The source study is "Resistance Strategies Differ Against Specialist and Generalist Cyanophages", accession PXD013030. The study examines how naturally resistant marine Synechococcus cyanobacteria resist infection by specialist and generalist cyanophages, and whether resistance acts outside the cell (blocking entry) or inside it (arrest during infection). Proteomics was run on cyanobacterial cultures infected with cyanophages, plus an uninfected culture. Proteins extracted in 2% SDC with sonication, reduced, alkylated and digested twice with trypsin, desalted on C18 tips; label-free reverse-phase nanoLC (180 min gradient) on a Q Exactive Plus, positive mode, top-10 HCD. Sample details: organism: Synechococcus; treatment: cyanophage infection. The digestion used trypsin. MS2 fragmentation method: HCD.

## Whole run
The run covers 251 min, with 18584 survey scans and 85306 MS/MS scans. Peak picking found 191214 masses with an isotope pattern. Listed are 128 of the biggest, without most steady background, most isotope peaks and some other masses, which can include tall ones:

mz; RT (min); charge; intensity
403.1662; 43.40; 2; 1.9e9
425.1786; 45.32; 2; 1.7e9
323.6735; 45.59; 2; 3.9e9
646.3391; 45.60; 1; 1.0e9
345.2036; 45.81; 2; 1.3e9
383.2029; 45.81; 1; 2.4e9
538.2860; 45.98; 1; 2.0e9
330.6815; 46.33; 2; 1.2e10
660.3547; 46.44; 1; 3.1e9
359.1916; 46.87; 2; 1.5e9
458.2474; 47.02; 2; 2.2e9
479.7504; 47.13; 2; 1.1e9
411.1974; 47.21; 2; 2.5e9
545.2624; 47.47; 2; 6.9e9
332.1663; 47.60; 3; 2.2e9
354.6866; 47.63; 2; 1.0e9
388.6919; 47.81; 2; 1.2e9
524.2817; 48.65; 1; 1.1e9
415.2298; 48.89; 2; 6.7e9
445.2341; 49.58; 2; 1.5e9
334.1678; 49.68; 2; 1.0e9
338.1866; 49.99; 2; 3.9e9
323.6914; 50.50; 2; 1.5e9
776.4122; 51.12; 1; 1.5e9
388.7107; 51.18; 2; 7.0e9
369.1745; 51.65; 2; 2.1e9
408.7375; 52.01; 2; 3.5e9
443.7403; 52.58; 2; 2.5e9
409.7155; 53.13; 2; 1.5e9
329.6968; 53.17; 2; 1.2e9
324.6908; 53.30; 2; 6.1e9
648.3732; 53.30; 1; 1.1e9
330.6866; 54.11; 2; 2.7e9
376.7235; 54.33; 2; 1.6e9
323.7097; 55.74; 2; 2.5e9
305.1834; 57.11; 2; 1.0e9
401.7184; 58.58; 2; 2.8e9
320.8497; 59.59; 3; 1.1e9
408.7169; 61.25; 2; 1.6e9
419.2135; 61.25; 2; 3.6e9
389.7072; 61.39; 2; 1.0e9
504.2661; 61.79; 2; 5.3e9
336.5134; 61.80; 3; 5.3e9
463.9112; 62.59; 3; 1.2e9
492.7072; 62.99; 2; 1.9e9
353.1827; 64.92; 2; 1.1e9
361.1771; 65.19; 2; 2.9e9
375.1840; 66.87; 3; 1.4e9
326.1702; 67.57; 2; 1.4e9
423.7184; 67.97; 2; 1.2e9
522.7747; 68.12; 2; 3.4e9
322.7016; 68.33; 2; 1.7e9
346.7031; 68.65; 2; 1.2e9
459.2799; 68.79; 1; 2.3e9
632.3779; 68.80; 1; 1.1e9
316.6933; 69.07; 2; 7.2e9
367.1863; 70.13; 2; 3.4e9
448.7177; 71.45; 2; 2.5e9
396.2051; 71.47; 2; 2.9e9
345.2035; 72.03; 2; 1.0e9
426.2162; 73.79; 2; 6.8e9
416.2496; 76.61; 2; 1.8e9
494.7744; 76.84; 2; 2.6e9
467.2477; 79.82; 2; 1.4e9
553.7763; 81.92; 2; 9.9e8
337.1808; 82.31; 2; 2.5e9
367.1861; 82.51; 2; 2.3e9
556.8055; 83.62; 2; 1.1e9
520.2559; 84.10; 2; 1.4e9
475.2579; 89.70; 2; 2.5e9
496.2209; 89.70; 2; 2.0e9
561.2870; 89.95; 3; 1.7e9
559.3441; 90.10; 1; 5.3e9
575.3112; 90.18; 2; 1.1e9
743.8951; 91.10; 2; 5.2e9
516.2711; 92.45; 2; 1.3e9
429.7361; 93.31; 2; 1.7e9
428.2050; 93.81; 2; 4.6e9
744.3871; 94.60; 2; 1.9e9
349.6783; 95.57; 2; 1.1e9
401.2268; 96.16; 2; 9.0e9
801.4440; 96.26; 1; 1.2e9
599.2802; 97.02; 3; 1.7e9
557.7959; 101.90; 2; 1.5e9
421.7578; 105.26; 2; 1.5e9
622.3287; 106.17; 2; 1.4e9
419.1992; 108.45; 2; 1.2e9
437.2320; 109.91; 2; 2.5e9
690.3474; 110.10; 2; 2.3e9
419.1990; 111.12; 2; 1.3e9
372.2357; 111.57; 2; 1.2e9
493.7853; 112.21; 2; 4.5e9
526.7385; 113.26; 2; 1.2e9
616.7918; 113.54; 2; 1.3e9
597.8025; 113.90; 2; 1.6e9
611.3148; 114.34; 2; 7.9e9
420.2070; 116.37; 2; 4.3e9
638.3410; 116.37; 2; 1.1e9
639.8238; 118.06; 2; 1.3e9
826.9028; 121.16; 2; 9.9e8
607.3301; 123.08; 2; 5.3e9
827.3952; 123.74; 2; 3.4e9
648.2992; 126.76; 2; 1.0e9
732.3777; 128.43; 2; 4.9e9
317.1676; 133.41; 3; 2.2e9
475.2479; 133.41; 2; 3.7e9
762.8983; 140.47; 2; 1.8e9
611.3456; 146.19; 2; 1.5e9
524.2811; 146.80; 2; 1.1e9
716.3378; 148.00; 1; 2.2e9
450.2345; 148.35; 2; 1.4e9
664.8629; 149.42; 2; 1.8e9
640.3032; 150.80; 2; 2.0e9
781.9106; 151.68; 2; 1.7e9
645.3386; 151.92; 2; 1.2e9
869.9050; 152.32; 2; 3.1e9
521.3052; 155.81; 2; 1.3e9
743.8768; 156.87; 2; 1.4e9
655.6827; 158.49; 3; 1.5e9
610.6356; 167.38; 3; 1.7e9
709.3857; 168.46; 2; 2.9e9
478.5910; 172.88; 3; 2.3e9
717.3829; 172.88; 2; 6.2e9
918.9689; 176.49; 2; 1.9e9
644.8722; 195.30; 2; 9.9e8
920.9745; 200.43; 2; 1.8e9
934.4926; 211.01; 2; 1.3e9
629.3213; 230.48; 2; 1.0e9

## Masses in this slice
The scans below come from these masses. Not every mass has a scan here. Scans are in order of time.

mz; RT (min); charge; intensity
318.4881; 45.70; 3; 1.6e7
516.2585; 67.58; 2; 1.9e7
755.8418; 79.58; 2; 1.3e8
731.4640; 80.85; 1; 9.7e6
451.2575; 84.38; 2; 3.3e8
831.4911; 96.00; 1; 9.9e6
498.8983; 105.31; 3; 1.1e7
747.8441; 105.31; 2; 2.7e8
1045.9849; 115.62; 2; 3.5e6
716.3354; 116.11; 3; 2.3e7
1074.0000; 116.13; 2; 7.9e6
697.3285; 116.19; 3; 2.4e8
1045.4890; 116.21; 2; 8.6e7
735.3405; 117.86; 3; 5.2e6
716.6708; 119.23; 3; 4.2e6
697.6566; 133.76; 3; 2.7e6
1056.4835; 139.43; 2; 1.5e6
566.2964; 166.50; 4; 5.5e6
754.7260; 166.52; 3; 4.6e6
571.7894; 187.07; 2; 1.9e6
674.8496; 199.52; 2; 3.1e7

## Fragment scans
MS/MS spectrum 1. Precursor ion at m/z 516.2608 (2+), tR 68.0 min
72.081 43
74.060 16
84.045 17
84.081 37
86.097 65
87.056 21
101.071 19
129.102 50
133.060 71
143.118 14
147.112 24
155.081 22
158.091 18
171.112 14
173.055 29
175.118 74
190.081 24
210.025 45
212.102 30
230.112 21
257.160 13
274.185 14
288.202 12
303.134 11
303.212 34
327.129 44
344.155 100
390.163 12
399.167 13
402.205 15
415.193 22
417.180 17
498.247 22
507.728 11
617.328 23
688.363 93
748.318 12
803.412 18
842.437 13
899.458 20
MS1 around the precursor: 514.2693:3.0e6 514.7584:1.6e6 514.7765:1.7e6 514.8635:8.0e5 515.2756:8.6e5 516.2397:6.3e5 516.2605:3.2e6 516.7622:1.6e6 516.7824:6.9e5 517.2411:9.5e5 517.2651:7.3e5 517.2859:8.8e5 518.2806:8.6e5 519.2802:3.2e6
Assignments: y1 (133.060) | y2 (190.081) | y4 (344.155) | y5 (415.193) | b5 (617.328) | b6 (688.363) | b8 (842.437) | b9 (899.458) | y2-NH3 (173.055) | y4-NH3 (327.129) | VA-CO internal (143.118) | PG internal (155.081) | VA internal (171.112) | PGG internal (212.102) | PEY internal (390.163) | imm V (72.081) | imm E-H2O (84.045) | imm K-NH3 (84.081) | imm N (87.056)
Top hit: KPEYVAPGGN
Confidence in the match: 75%

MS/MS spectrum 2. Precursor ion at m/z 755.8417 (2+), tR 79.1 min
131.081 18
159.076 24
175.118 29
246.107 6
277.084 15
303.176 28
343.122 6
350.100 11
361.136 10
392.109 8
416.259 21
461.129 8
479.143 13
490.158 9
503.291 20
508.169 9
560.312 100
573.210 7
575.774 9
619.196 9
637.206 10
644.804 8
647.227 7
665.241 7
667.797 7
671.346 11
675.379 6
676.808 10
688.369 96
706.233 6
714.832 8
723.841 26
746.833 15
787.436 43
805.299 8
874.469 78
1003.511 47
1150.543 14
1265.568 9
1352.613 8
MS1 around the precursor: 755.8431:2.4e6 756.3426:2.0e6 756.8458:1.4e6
Assignments: y1 (175.118) | y2 (303.176) | y3 (416.259) | y4 (503.291) | y5 (560.312) | y6 (688.369) | y7 (787.436) | y8 (874.469) | y9 (1003.511) | y10 (1150.543) | y10^2+ (575.774) | y11 (1265.568) | y12 (1352.613) | y12^2+ (676.808) | b2 (159.076) | b3 (246.107) | b4 (361.136) | b5 (508.169) | b6 (637.206) | y6-NH3 (671.346) | y12-CH4SO^2+ (644.804) | y12-H2O^2+ (667.797) | b4-H2O (343.122) | b5-H2O (490.158) | b6-CH4SO (573.210) | b6-H2O (619.196) | b7-H2O (706.233) | b8-H2O (805.299) | a2 (131.081) | precursor-CH4SO^2+ (723.841) | precursor-H2O^2+ (746.833) | M[Oxidation]E internal (277.084) | SDM[Oxidation] internal (350.100) | DM[Oxidation]E internal (392.109) | SDM[Oxidation]E internal (479.143)
Top hit: SASDM[Oxidation]ESVQGSIQR
Confidence in the match: 99%

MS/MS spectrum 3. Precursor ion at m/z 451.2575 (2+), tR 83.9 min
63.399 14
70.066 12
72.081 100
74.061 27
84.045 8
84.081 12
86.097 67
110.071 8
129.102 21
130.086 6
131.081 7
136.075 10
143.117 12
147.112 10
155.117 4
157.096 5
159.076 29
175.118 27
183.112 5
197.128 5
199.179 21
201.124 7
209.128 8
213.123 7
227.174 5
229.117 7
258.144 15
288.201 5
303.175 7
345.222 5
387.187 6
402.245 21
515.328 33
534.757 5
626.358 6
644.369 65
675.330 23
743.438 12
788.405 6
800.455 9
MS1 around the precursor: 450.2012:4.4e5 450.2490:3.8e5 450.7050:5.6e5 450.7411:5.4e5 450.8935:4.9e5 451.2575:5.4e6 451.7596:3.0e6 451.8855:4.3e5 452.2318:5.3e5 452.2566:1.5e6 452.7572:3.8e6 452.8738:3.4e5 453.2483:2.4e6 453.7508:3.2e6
Assignments: y1 (175.118) | y2 (303.175) | y3 (402.245) | y4 (515.328) | y5 (644.369) | y6 (743.438) | y7 (800.455) | b2 (159.076) | b3 (258.144) | b4 (387.187) | y5-H2O (626.358) | a1 (74.061) | a2 (131.081) | GV-CO internal (129.102) | GV internal (157.096) | VE-CO internal (201.124) | VE internal (229.117) | imm V (72.081) | imm E-H2O (84.045) | imm L/I (86.097)
Top hit: TGVEIVQR
Confidence in the match: 99%

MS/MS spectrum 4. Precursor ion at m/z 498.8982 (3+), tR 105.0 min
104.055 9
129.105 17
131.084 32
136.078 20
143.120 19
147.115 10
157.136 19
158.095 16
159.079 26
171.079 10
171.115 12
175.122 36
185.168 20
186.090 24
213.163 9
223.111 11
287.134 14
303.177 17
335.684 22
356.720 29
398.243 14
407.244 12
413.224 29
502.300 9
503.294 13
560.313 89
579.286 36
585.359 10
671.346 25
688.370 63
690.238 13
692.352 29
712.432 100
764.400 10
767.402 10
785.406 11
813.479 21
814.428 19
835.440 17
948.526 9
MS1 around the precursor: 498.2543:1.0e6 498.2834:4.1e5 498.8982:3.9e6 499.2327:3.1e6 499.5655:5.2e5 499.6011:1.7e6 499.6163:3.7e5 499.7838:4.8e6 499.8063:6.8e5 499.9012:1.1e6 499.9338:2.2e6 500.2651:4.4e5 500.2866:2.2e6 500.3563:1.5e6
Compared with scan 2, the neutral mass is about 16.00 Da lighter. Recurring here: scan 2's b2, y1, y2, y4, y5 and y6.
Assignments: y1 (175.122) | y2 (303.177) | y4 (503.294) | y5 (560.313) | y6 (688.370) | b2 (159.079) | y1-NH3 (158.095) | y6-NH3 (671.346) | y6-H2O^2+ (335.684) | b7-H2O (690.238) | a2 (131.084) | imm M (104.055)
Top hit: SASDMESVQGSIQR
Confidence in the match: 90%

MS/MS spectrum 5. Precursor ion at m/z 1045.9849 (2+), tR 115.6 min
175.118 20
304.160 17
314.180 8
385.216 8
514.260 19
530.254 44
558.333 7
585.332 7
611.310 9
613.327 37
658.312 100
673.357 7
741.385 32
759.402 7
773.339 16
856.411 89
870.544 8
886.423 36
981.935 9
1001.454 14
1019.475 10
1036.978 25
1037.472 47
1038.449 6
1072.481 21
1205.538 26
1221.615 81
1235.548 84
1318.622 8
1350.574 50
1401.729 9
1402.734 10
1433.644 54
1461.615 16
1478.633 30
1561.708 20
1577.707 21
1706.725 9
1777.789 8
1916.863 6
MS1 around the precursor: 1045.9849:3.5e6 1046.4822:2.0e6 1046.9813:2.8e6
Assignments: y1 (175.118) | y2 (304.160) | y4 (530.254) | y6 (658.312) | y7 (773.339) | y8 (886.423) | y9 (1001.454) | y10 (1072.481) | y11 (1235.548) | y12 (1350.574) | y13 (1478.633) | y14 (1577.707) | y16 (1777.789) | y18^2+ (981.935) | b3 (314.180) | b4 (385.216) | b5 (514.260) | b6 (613.327) | b7 (741.385) | b8 (856.411) | b9 (1019.475) | b11 (1205.538) | b12 (1318.622) | b13 (1433.644) | b15 (1561.708) | y13-NH3 (1461.615) | a6 (585.332) | precursor-H2O^2+ (1036.978) | precursor-NH3^2+ (1037.472)
Top hit: KGQAEVQN[Deamidated]YADIDGAPEER
Confidence in the match: 99%

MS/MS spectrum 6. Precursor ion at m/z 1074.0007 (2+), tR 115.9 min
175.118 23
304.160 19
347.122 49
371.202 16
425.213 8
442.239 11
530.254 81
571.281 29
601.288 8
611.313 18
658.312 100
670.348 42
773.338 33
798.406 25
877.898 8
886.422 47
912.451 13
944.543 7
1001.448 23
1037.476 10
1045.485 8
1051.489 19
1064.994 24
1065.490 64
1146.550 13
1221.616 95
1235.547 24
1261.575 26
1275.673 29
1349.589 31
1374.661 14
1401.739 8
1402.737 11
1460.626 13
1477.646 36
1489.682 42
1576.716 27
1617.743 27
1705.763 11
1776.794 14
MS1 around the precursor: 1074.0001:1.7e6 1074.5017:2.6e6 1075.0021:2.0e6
Assignments: y1 (175.118) | y2 (304.160) | y4 (530.254) | y5 (601.288) | y6 (658.312) | y7 (773.338) | y8 (886.422) | y9 (1001.448) | y11 (1235.547) | y12 (1349.589) | y13 (1477.646) | y14 (1576.716) | y15 (1705.763) | y16 (1776.794) | b3 (371.202) | b4 (442.239) | b5 (571.281) | b6 (670.348) | b7 (798.406) | b8 (912.451) | b10 (1146.550) | b11 (1261.575) | b12 (1374.661) | b13 (1489.682) | b15 (1617.743) | y13-NH3 (1460.626) | b4-NH3 (425.213) | precursor-H2O^2+ (1064.994) | precursor-NH3^2+ (1065.490)
Top hit: [Carbamidomethyl]-KGQAEVQNYADIDGAPEER
Confidence in the match: 40%
Other contenders: K[Carbamidomethyl]GQAEVQNYADIDGAPEER, probability 30%

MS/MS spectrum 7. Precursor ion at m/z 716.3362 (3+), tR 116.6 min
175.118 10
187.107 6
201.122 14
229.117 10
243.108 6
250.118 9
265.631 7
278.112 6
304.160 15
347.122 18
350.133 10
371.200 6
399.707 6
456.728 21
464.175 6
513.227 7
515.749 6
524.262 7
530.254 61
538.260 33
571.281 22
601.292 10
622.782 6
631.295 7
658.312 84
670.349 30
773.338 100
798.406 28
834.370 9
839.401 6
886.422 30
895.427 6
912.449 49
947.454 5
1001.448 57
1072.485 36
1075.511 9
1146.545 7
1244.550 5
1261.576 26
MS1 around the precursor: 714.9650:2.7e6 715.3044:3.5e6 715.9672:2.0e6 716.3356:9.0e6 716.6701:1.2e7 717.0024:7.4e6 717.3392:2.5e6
Assignments: y1 (175.118) | y2 (304.160) | y4 (530.254) | y4^2+ (265.631) | y5 (601.292) | y6 (658.312) | y7 (773.338) | y8 (886.422) | y9 (1001.448) | y10 (1072.485) | b3 (371.200) | b5 (571.281) | b6 (670.349) | b7 (798.406) | b7^2+ (399.707) | b8 (912.449) | b8^2+ (456.728) | b9 (1075.511) | b9^2+ (538.260) | b10 (1146.545) | b11 (1261.576) | b11^2+ (631.295) | y4-NH3 (513.227) | b8-NH3 (895.427) | b11-NH3 (1244.550) | b11-NH3^2+ (622.782) | EV-CO internal (201.122) | EV internal (229.117) | QN internal (243.108) | NY-CO internal (250.118) | NY internal (278.112) | YAD internal (350.133) | NYAD internal (464.175)
Top hit: K[Carbamidomethyl]GQAEVQNYADIDGAPEER
Confidence in the match: 45%
Other contenders: [Carbamidomethyl]-KGQAEVQNYADIDGAPEER, probability 25%

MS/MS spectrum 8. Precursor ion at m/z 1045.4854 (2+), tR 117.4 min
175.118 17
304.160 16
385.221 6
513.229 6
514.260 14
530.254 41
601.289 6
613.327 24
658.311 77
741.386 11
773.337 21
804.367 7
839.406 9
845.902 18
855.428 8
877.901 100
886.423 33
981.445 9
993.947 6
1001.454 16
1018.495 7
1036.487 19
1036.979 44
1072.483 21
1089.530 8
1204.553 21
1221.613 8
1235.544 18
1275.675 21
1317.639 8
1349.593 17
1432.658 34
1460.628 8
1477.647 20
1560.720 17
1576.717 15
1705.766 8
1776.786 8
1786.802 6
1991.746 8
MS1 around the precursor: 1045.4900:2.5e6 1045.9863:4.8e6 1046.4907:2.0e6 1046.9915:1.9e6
Relative to scan 5, this peptide measures about 1.00 Da lighter. Shared peaks include that scan's y2, y4, y6, y7, y8, y9, y10 and y11. Moved by the same mass: that scan's b8 to 855.428, b9 to 1018.495, b11 to 1204.553, b12 to 1317.639, b13 to 1432.658.
Assignments: y1 (175.118) | y2 (304.160) | y4 (530.254) | y5 (601.289) | y6 (658.311) | y7 (773.337) | y8 (886.423) | y9 (1001.454) | y10 (1072.483) | y11 (1235.544) | y12 (1349.593) | y13 (1477.647) | y14 (1576.717) | y15 (1705.766) | y16 (1776.786) | y18^2+ (981.445) | b4 (385.221) | b5 (514.260) | b6 (613.327) | b7 (741.386) | b8 (855.428) | b9 (1018.495) | b10 (1089.530) | b11 (1204.553) | b12 (1317.639) | b13 (1432.658) | b15 (1560.720) | b17 (1786.802) | y4-NH3 (513.229) | y13-NH3 (1460.628) | precursor-H2O^2+ (1036.487) | precursor-NH3^2+ (1036.979)
Top hit: KGQAEVQNYADIDGAPEER
Confidence in the match: 90%

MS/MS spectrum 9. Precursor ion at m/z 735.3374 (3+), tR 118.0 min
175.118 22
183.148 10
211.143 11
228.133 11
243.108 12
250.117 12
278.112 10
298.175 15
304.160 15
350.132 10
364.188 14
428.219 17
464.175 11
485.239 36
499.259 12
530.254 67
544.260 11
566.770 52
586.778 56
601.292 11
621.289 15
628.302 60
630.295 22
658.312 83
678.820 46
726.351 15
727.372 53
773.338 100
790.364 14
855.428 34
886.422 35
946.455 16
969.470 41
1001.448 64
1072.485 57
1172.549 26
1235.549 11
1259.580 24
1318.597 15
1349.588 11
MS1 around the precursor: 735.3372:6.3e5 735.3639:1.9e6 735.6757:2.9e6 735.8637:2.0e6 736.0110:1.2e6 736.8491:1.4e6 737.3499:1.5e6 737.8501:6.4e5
Against scan 8, the neutral mass is about 114.03 Da heavier. Shared peaks include that scan's y5, y6, y7, y8, y9, y10, y11 and y12. Moved by the same mass: scan 8's b4 to 499.259, b5 to 628.302, b6 to 727.372, b7 to 855.428, b8 to 969.470.
Assignments: y1 (175.118) | y2 (304.160) | y4 (530.254) | y5 (601.292) | y6 (658.312) | y7 (773.338) | y8 (886.422) | y9 (1001.448) | y10 (1072.485) | y11 (1235.549) | y12 (1349.588) | b3 (428.219) | b4 (499.259) | b5 (628.302) | b6 (727.372) | b6^2+ (364.188) | b7 (855.428) | b8 (969.470) | b8^2+ (485.239) | b9^2+ (566.770) | b11 (1318.597) | VQ internal (228.133) | QN internal (243.108) | NY-CO internal (250.117) | NY internal (278.112) | YAD internal (350.132) | NYAD internal (464.175)
Top hit: K[Glutaryl]GQAEVQNYADIDGAPEER
Confidence in the match: 50%

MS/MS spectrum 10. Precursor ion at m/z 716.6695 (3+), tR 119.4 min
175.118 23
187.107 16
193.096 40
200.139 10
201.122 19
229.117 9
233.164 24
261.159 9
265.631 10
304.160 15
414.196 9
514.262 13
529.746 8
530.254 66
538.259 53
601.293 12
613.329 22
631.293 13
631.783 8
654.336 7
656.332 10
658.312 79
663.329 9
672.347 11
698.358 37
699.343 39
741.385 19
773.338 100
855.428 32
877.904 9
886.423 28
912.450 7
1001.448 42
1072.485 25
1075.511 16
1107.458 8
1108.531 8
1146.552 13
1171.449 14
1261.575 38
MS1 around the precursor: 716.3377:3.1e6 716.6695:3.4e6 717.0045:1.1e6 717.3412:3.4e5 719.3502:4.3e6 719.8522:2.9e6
Assignments: none made
Top hit: no peptide assigned

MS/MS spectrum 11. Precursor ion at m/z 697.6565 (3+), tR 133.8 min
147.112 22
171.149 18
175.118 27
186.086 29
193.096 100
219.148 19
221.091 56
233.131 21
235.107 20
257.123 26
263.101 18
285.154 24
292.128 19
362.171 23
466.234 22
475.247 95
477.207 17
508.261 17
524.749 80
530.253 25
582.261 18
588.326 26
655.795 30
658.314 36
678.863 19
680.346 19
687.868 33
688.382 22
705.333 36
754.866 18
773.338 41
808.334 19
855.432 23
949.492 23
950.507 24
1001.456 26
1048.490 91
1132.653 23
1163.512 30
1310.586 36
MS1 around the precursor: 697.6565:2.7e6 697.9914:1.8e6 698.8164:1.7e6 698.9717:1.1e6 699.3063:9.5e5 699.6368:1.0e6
Assignments: y1 (175.118) | y4 (530.253) | y6 (658.314) | y7 (773.338) | y9 (1001.456)
Top hit: KGQAEVQN[Deamidated]YADIDGAPEER
Confidence in the match: 30%
Other contenders: KGQAEVQNYADIDGAPEER as its M+1 isotope, probability 15%; KGQAEVQ[Deamidated]NYADIDGAPEER, probability 10%; KGQ[Deamidated]AEVQNYADIDGAPEER, probability 5%

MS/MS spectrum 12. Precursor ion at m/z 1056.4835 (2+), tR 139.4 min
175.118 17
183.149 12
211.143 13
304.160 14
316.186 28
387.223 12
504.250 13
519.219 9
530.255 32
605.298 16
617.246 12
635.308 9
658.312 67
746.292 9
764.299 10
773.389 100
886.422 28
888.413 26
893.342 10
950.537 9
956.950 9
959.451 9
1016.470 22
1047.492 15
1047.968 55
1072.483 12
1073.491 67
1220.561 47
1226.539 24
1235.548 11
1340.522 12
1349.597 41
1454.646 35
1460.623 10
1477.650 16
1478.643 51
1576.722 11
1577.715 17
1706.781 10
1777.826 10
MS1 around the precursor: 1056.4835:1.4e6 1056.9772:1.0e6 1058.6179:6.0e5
Relative to scan 8, this peptide measures about 22.00 Da heavier. The peaks in common include scan 8's y4, y6, y8, y10, y11, y12, y13 and y14. Moved by the same mass: scan 8's b6 to 635.308, b11 to 1226.539, b13 to 1454.646.
Assignments: y1 (175.118) | y2 (304.160) | y4 (530.255) | y6 (658.312) | y8 (886.422) | y10 (1072.483) | y11 (1235.548) | y12 (1349.597) | y13 (1477.650) | y14 (1576.722) | b6 (635.308) | b11 (1226.539) | b13 (1454.646) | y13-NH3 (1460.623) | b5-NH3 (519.219) | precursor-NH3^2+ (1047.968) | y14 isotope (1577.715)
Top hit: KGQAEVQNYADIDGAPEER with a sodium ion in place of a proton (+21.982 Da) (unlocalised)
Confidence in the match: 90%

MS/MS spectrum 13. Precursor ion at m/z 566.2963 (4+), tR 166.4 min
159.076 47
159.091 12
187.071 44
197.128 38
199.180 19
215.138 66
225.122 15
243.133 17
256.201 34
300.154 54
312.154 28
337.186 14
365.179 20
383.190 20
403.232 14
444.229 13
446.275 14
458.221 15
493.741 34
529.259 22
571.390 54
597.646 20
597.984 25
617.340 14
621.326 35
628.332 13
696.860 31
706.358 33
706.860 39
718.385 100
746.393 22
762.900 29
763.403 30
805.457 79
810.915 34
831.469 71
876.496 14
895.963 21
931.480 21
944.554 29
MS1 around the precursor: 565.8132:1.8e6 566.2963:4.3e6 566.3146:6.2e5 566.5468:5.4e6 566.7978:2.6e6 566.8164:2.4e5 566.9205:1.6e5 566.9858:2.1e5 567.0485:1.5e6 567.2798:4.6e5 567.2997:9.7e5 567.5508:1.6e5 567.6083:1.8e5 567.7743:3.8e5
Assignments: y3 (446.275) | y6 (805.457) | y6^2+ (403.232) | y7 (876.496) | y11^2+ (628.332) | y12^2+ (696.860) | y13^2+ (746.393) | y14^2+ (810.915) | y16^2+ (895.963) | y16^3+ (597.646) | y17^2+ (931.480) | y17^3+ (621.326) | b2 (243.133) | b6 (529.259) | b2-H2O (225.122) | b3-H2O (312.154) | b4-H2O (383.190) | a2 (215.138) | GIE internal (300.154) | imm W (159.091) | y16^3+ isotope (597.984)
Top hit: ELSAAGIEVHGGQHAPYVWLK
Confidence in the match: 99%

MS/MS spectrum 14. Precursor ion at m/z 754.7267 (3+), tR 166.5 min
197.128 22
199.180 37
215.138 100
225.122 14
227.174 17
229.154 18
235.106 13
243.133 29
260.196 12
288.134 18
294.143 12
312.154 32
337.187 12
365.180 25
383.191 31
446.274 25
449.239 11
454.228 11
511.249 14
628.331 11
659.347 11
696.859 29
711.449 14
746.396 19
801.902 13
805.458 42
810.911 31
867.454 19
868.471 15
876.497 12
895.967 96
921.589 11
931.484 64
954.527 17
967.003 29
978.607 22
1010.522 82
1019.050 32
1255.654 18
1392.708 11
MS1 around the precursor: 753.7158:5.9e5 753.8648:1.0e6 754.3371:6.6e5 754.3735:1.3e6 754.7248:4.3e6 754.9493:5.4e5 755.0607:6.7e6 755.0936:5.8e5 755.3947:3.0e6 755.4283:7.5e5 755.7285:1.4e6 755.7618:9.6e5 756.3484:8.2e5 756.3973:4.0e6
The same neutral mass as scan 13, at another charge and at about the same time. Recurring here: scan 13's y6, y7, y11^2+, y12^2+, y13^2+, y14^2+, y16^2+ and y17^2+.
Assignments: y2 (260.196) | y3 (446.274) | y6 (805.458) | y7 (876.497) | y11 (1255.654) | y11^2+ (628.331) | y12 (1392.708) | y12^2+ (696.859) | y13^2+ (746.396) | y14^2+ (810.911) | y15^2+ (867.454) | y16^2+ (895.967) | y17^2+ (931.484) | y18^2+ (967.003) | y19^2+ (1010.522) | b2 (243.133) | y14-H2O^2+ (801.902) | b2-H2O (225.122) | b3-H2O (312.154) | b4-H2O (383.191) | b5-H2O (454.228) | b6-H2O (511.249) | a2 (215.138)
Top hit: ELSAAGIEVHGGQHAPYVWLK
Confidence in the match: 99%

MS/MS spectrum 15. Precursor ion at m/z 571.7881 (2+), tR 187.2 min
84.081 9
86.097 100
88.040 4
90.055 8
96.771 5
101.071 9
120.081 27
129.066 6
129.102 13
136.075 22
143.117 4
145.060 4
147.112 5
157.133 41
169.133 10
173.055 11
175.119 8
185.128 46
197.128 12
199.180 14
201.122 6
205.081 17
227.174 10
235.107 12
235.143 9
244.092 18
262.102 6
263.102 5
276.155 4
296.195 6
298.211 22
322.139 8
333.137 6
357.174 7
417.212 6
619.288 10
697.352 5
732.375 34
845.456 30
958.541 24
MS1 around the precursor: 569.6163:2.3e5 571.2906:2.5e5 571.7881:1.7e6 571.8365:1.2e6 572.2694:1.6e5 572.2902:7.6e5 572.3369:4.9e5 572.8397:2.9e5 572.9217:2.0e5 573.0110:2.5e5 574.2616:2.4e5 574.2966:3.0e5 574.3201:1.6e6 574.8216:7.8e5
Assignments: y1 (90.055) | y2 (205.081) | y3 (262.102) | y4 (333.137) | b6 (697.352) | y3-H2O (244.092) | a2 (235.143) | ALL internal (298.211) | SYA internal (322.139) | LAGD internal (357.174) | imm L/I (86.097) | imm D (88.040) | imm Y (136.075)
Top hit: YVSYALLAGDA
Confidence in the match: 85%

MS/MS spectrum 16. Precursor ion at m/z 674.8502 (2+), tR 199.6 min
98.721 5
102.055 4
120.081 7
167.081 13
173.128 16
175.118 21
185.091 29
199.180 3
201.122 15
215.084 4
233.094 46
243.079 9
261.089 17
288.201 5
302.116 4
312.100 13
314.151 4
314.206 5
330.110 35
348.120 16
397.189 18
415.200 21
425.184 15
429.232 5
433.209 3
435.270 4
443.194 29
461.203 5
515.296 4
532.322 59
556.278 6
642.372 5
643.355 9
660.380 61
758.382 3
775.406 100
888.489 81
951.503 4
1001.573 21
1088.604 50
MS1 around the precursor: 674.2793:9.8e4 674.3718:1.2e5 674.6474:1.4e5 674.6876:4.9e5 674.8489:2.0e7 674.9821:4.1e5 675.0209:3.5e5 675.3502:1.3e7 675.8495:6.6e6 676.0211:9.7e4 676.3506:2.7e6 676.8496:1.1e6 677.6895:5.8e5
Assignments: y1 (175.118) | y2 (288.201) | y3 (435.270) | y4 (532.322) | y5 (660.380) | y6 (775.406) | y7 (888.489) | y8 (1001.573) | y9 (1088.604) | b2 (261.089) | b3 (348.120) | b4 (461.203) | y4-NH3 (515.296) | y5-NH3 (643.355) | y6-NH3 (758.382) | b2-H2O (243.079) | b3-H2O (330.110) | b4-H2O (443.194) | b5-H2O (556.278) | a1 (102.055) | a2 (233.094) | a4 (433.209) | SL-CO internal (173.128) | SL internal (201.122) | SLL internal (314.206) | SLLD internal (429.232) | imm F (120.081)
Top hit: EMSLLDQPFIR
Confidence in the match: 99%

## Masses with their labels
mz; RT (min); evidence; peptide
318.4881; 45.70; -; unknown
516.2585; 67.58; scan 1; KPEYVAPGGN (uncertain)
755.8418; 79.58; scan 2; SASDM[Oxidation]ESVQGSIQR
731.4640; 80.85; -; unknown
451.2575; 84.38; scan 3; TGVEIVQR
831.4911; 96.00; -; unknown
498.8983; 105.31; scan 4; SASDMESVQGSIQR
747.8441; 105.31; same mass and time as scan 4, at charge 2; SASDMESVQGSIQR
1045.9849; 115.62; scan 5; KGQAEVQN[Deamidated]YADIDGAPEER
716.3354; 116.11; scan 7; K[Carbamidomethyl]GQAEVQNYADIDGAPEER (only a guess)
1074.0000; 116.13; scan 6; [Carbamidomethyl]-KGQAEVQNYADIDGAPEER (only a guess)
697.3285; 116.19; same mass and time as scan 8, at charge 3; KGQAEVQNYADIDGAPEER
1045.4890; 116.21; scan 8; KGQAEVQNYADIDGAPEER
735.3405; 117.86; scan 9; K[Glutaryl]GQAEVQNYADIDGAPEER (uncertain)
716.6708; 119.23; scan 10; unknown
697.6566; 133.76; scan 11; KGQAEVQN[Deamidated]YADIDGAPEER (only a guess)
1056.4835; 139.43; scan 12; KGQAEVQNYADIDGAPEER plus a sodium ion in place of a proton (+21.982 Da), site not determined
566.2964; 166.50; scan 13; ELSAAGIEVHGGQHAPYVWLK
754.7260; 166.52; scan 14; ELSAAGIEVHGGQHAPYVWLK
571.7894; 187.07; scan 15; YVSYALLAGDA
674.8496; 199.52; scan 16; EMSLLDQPFIR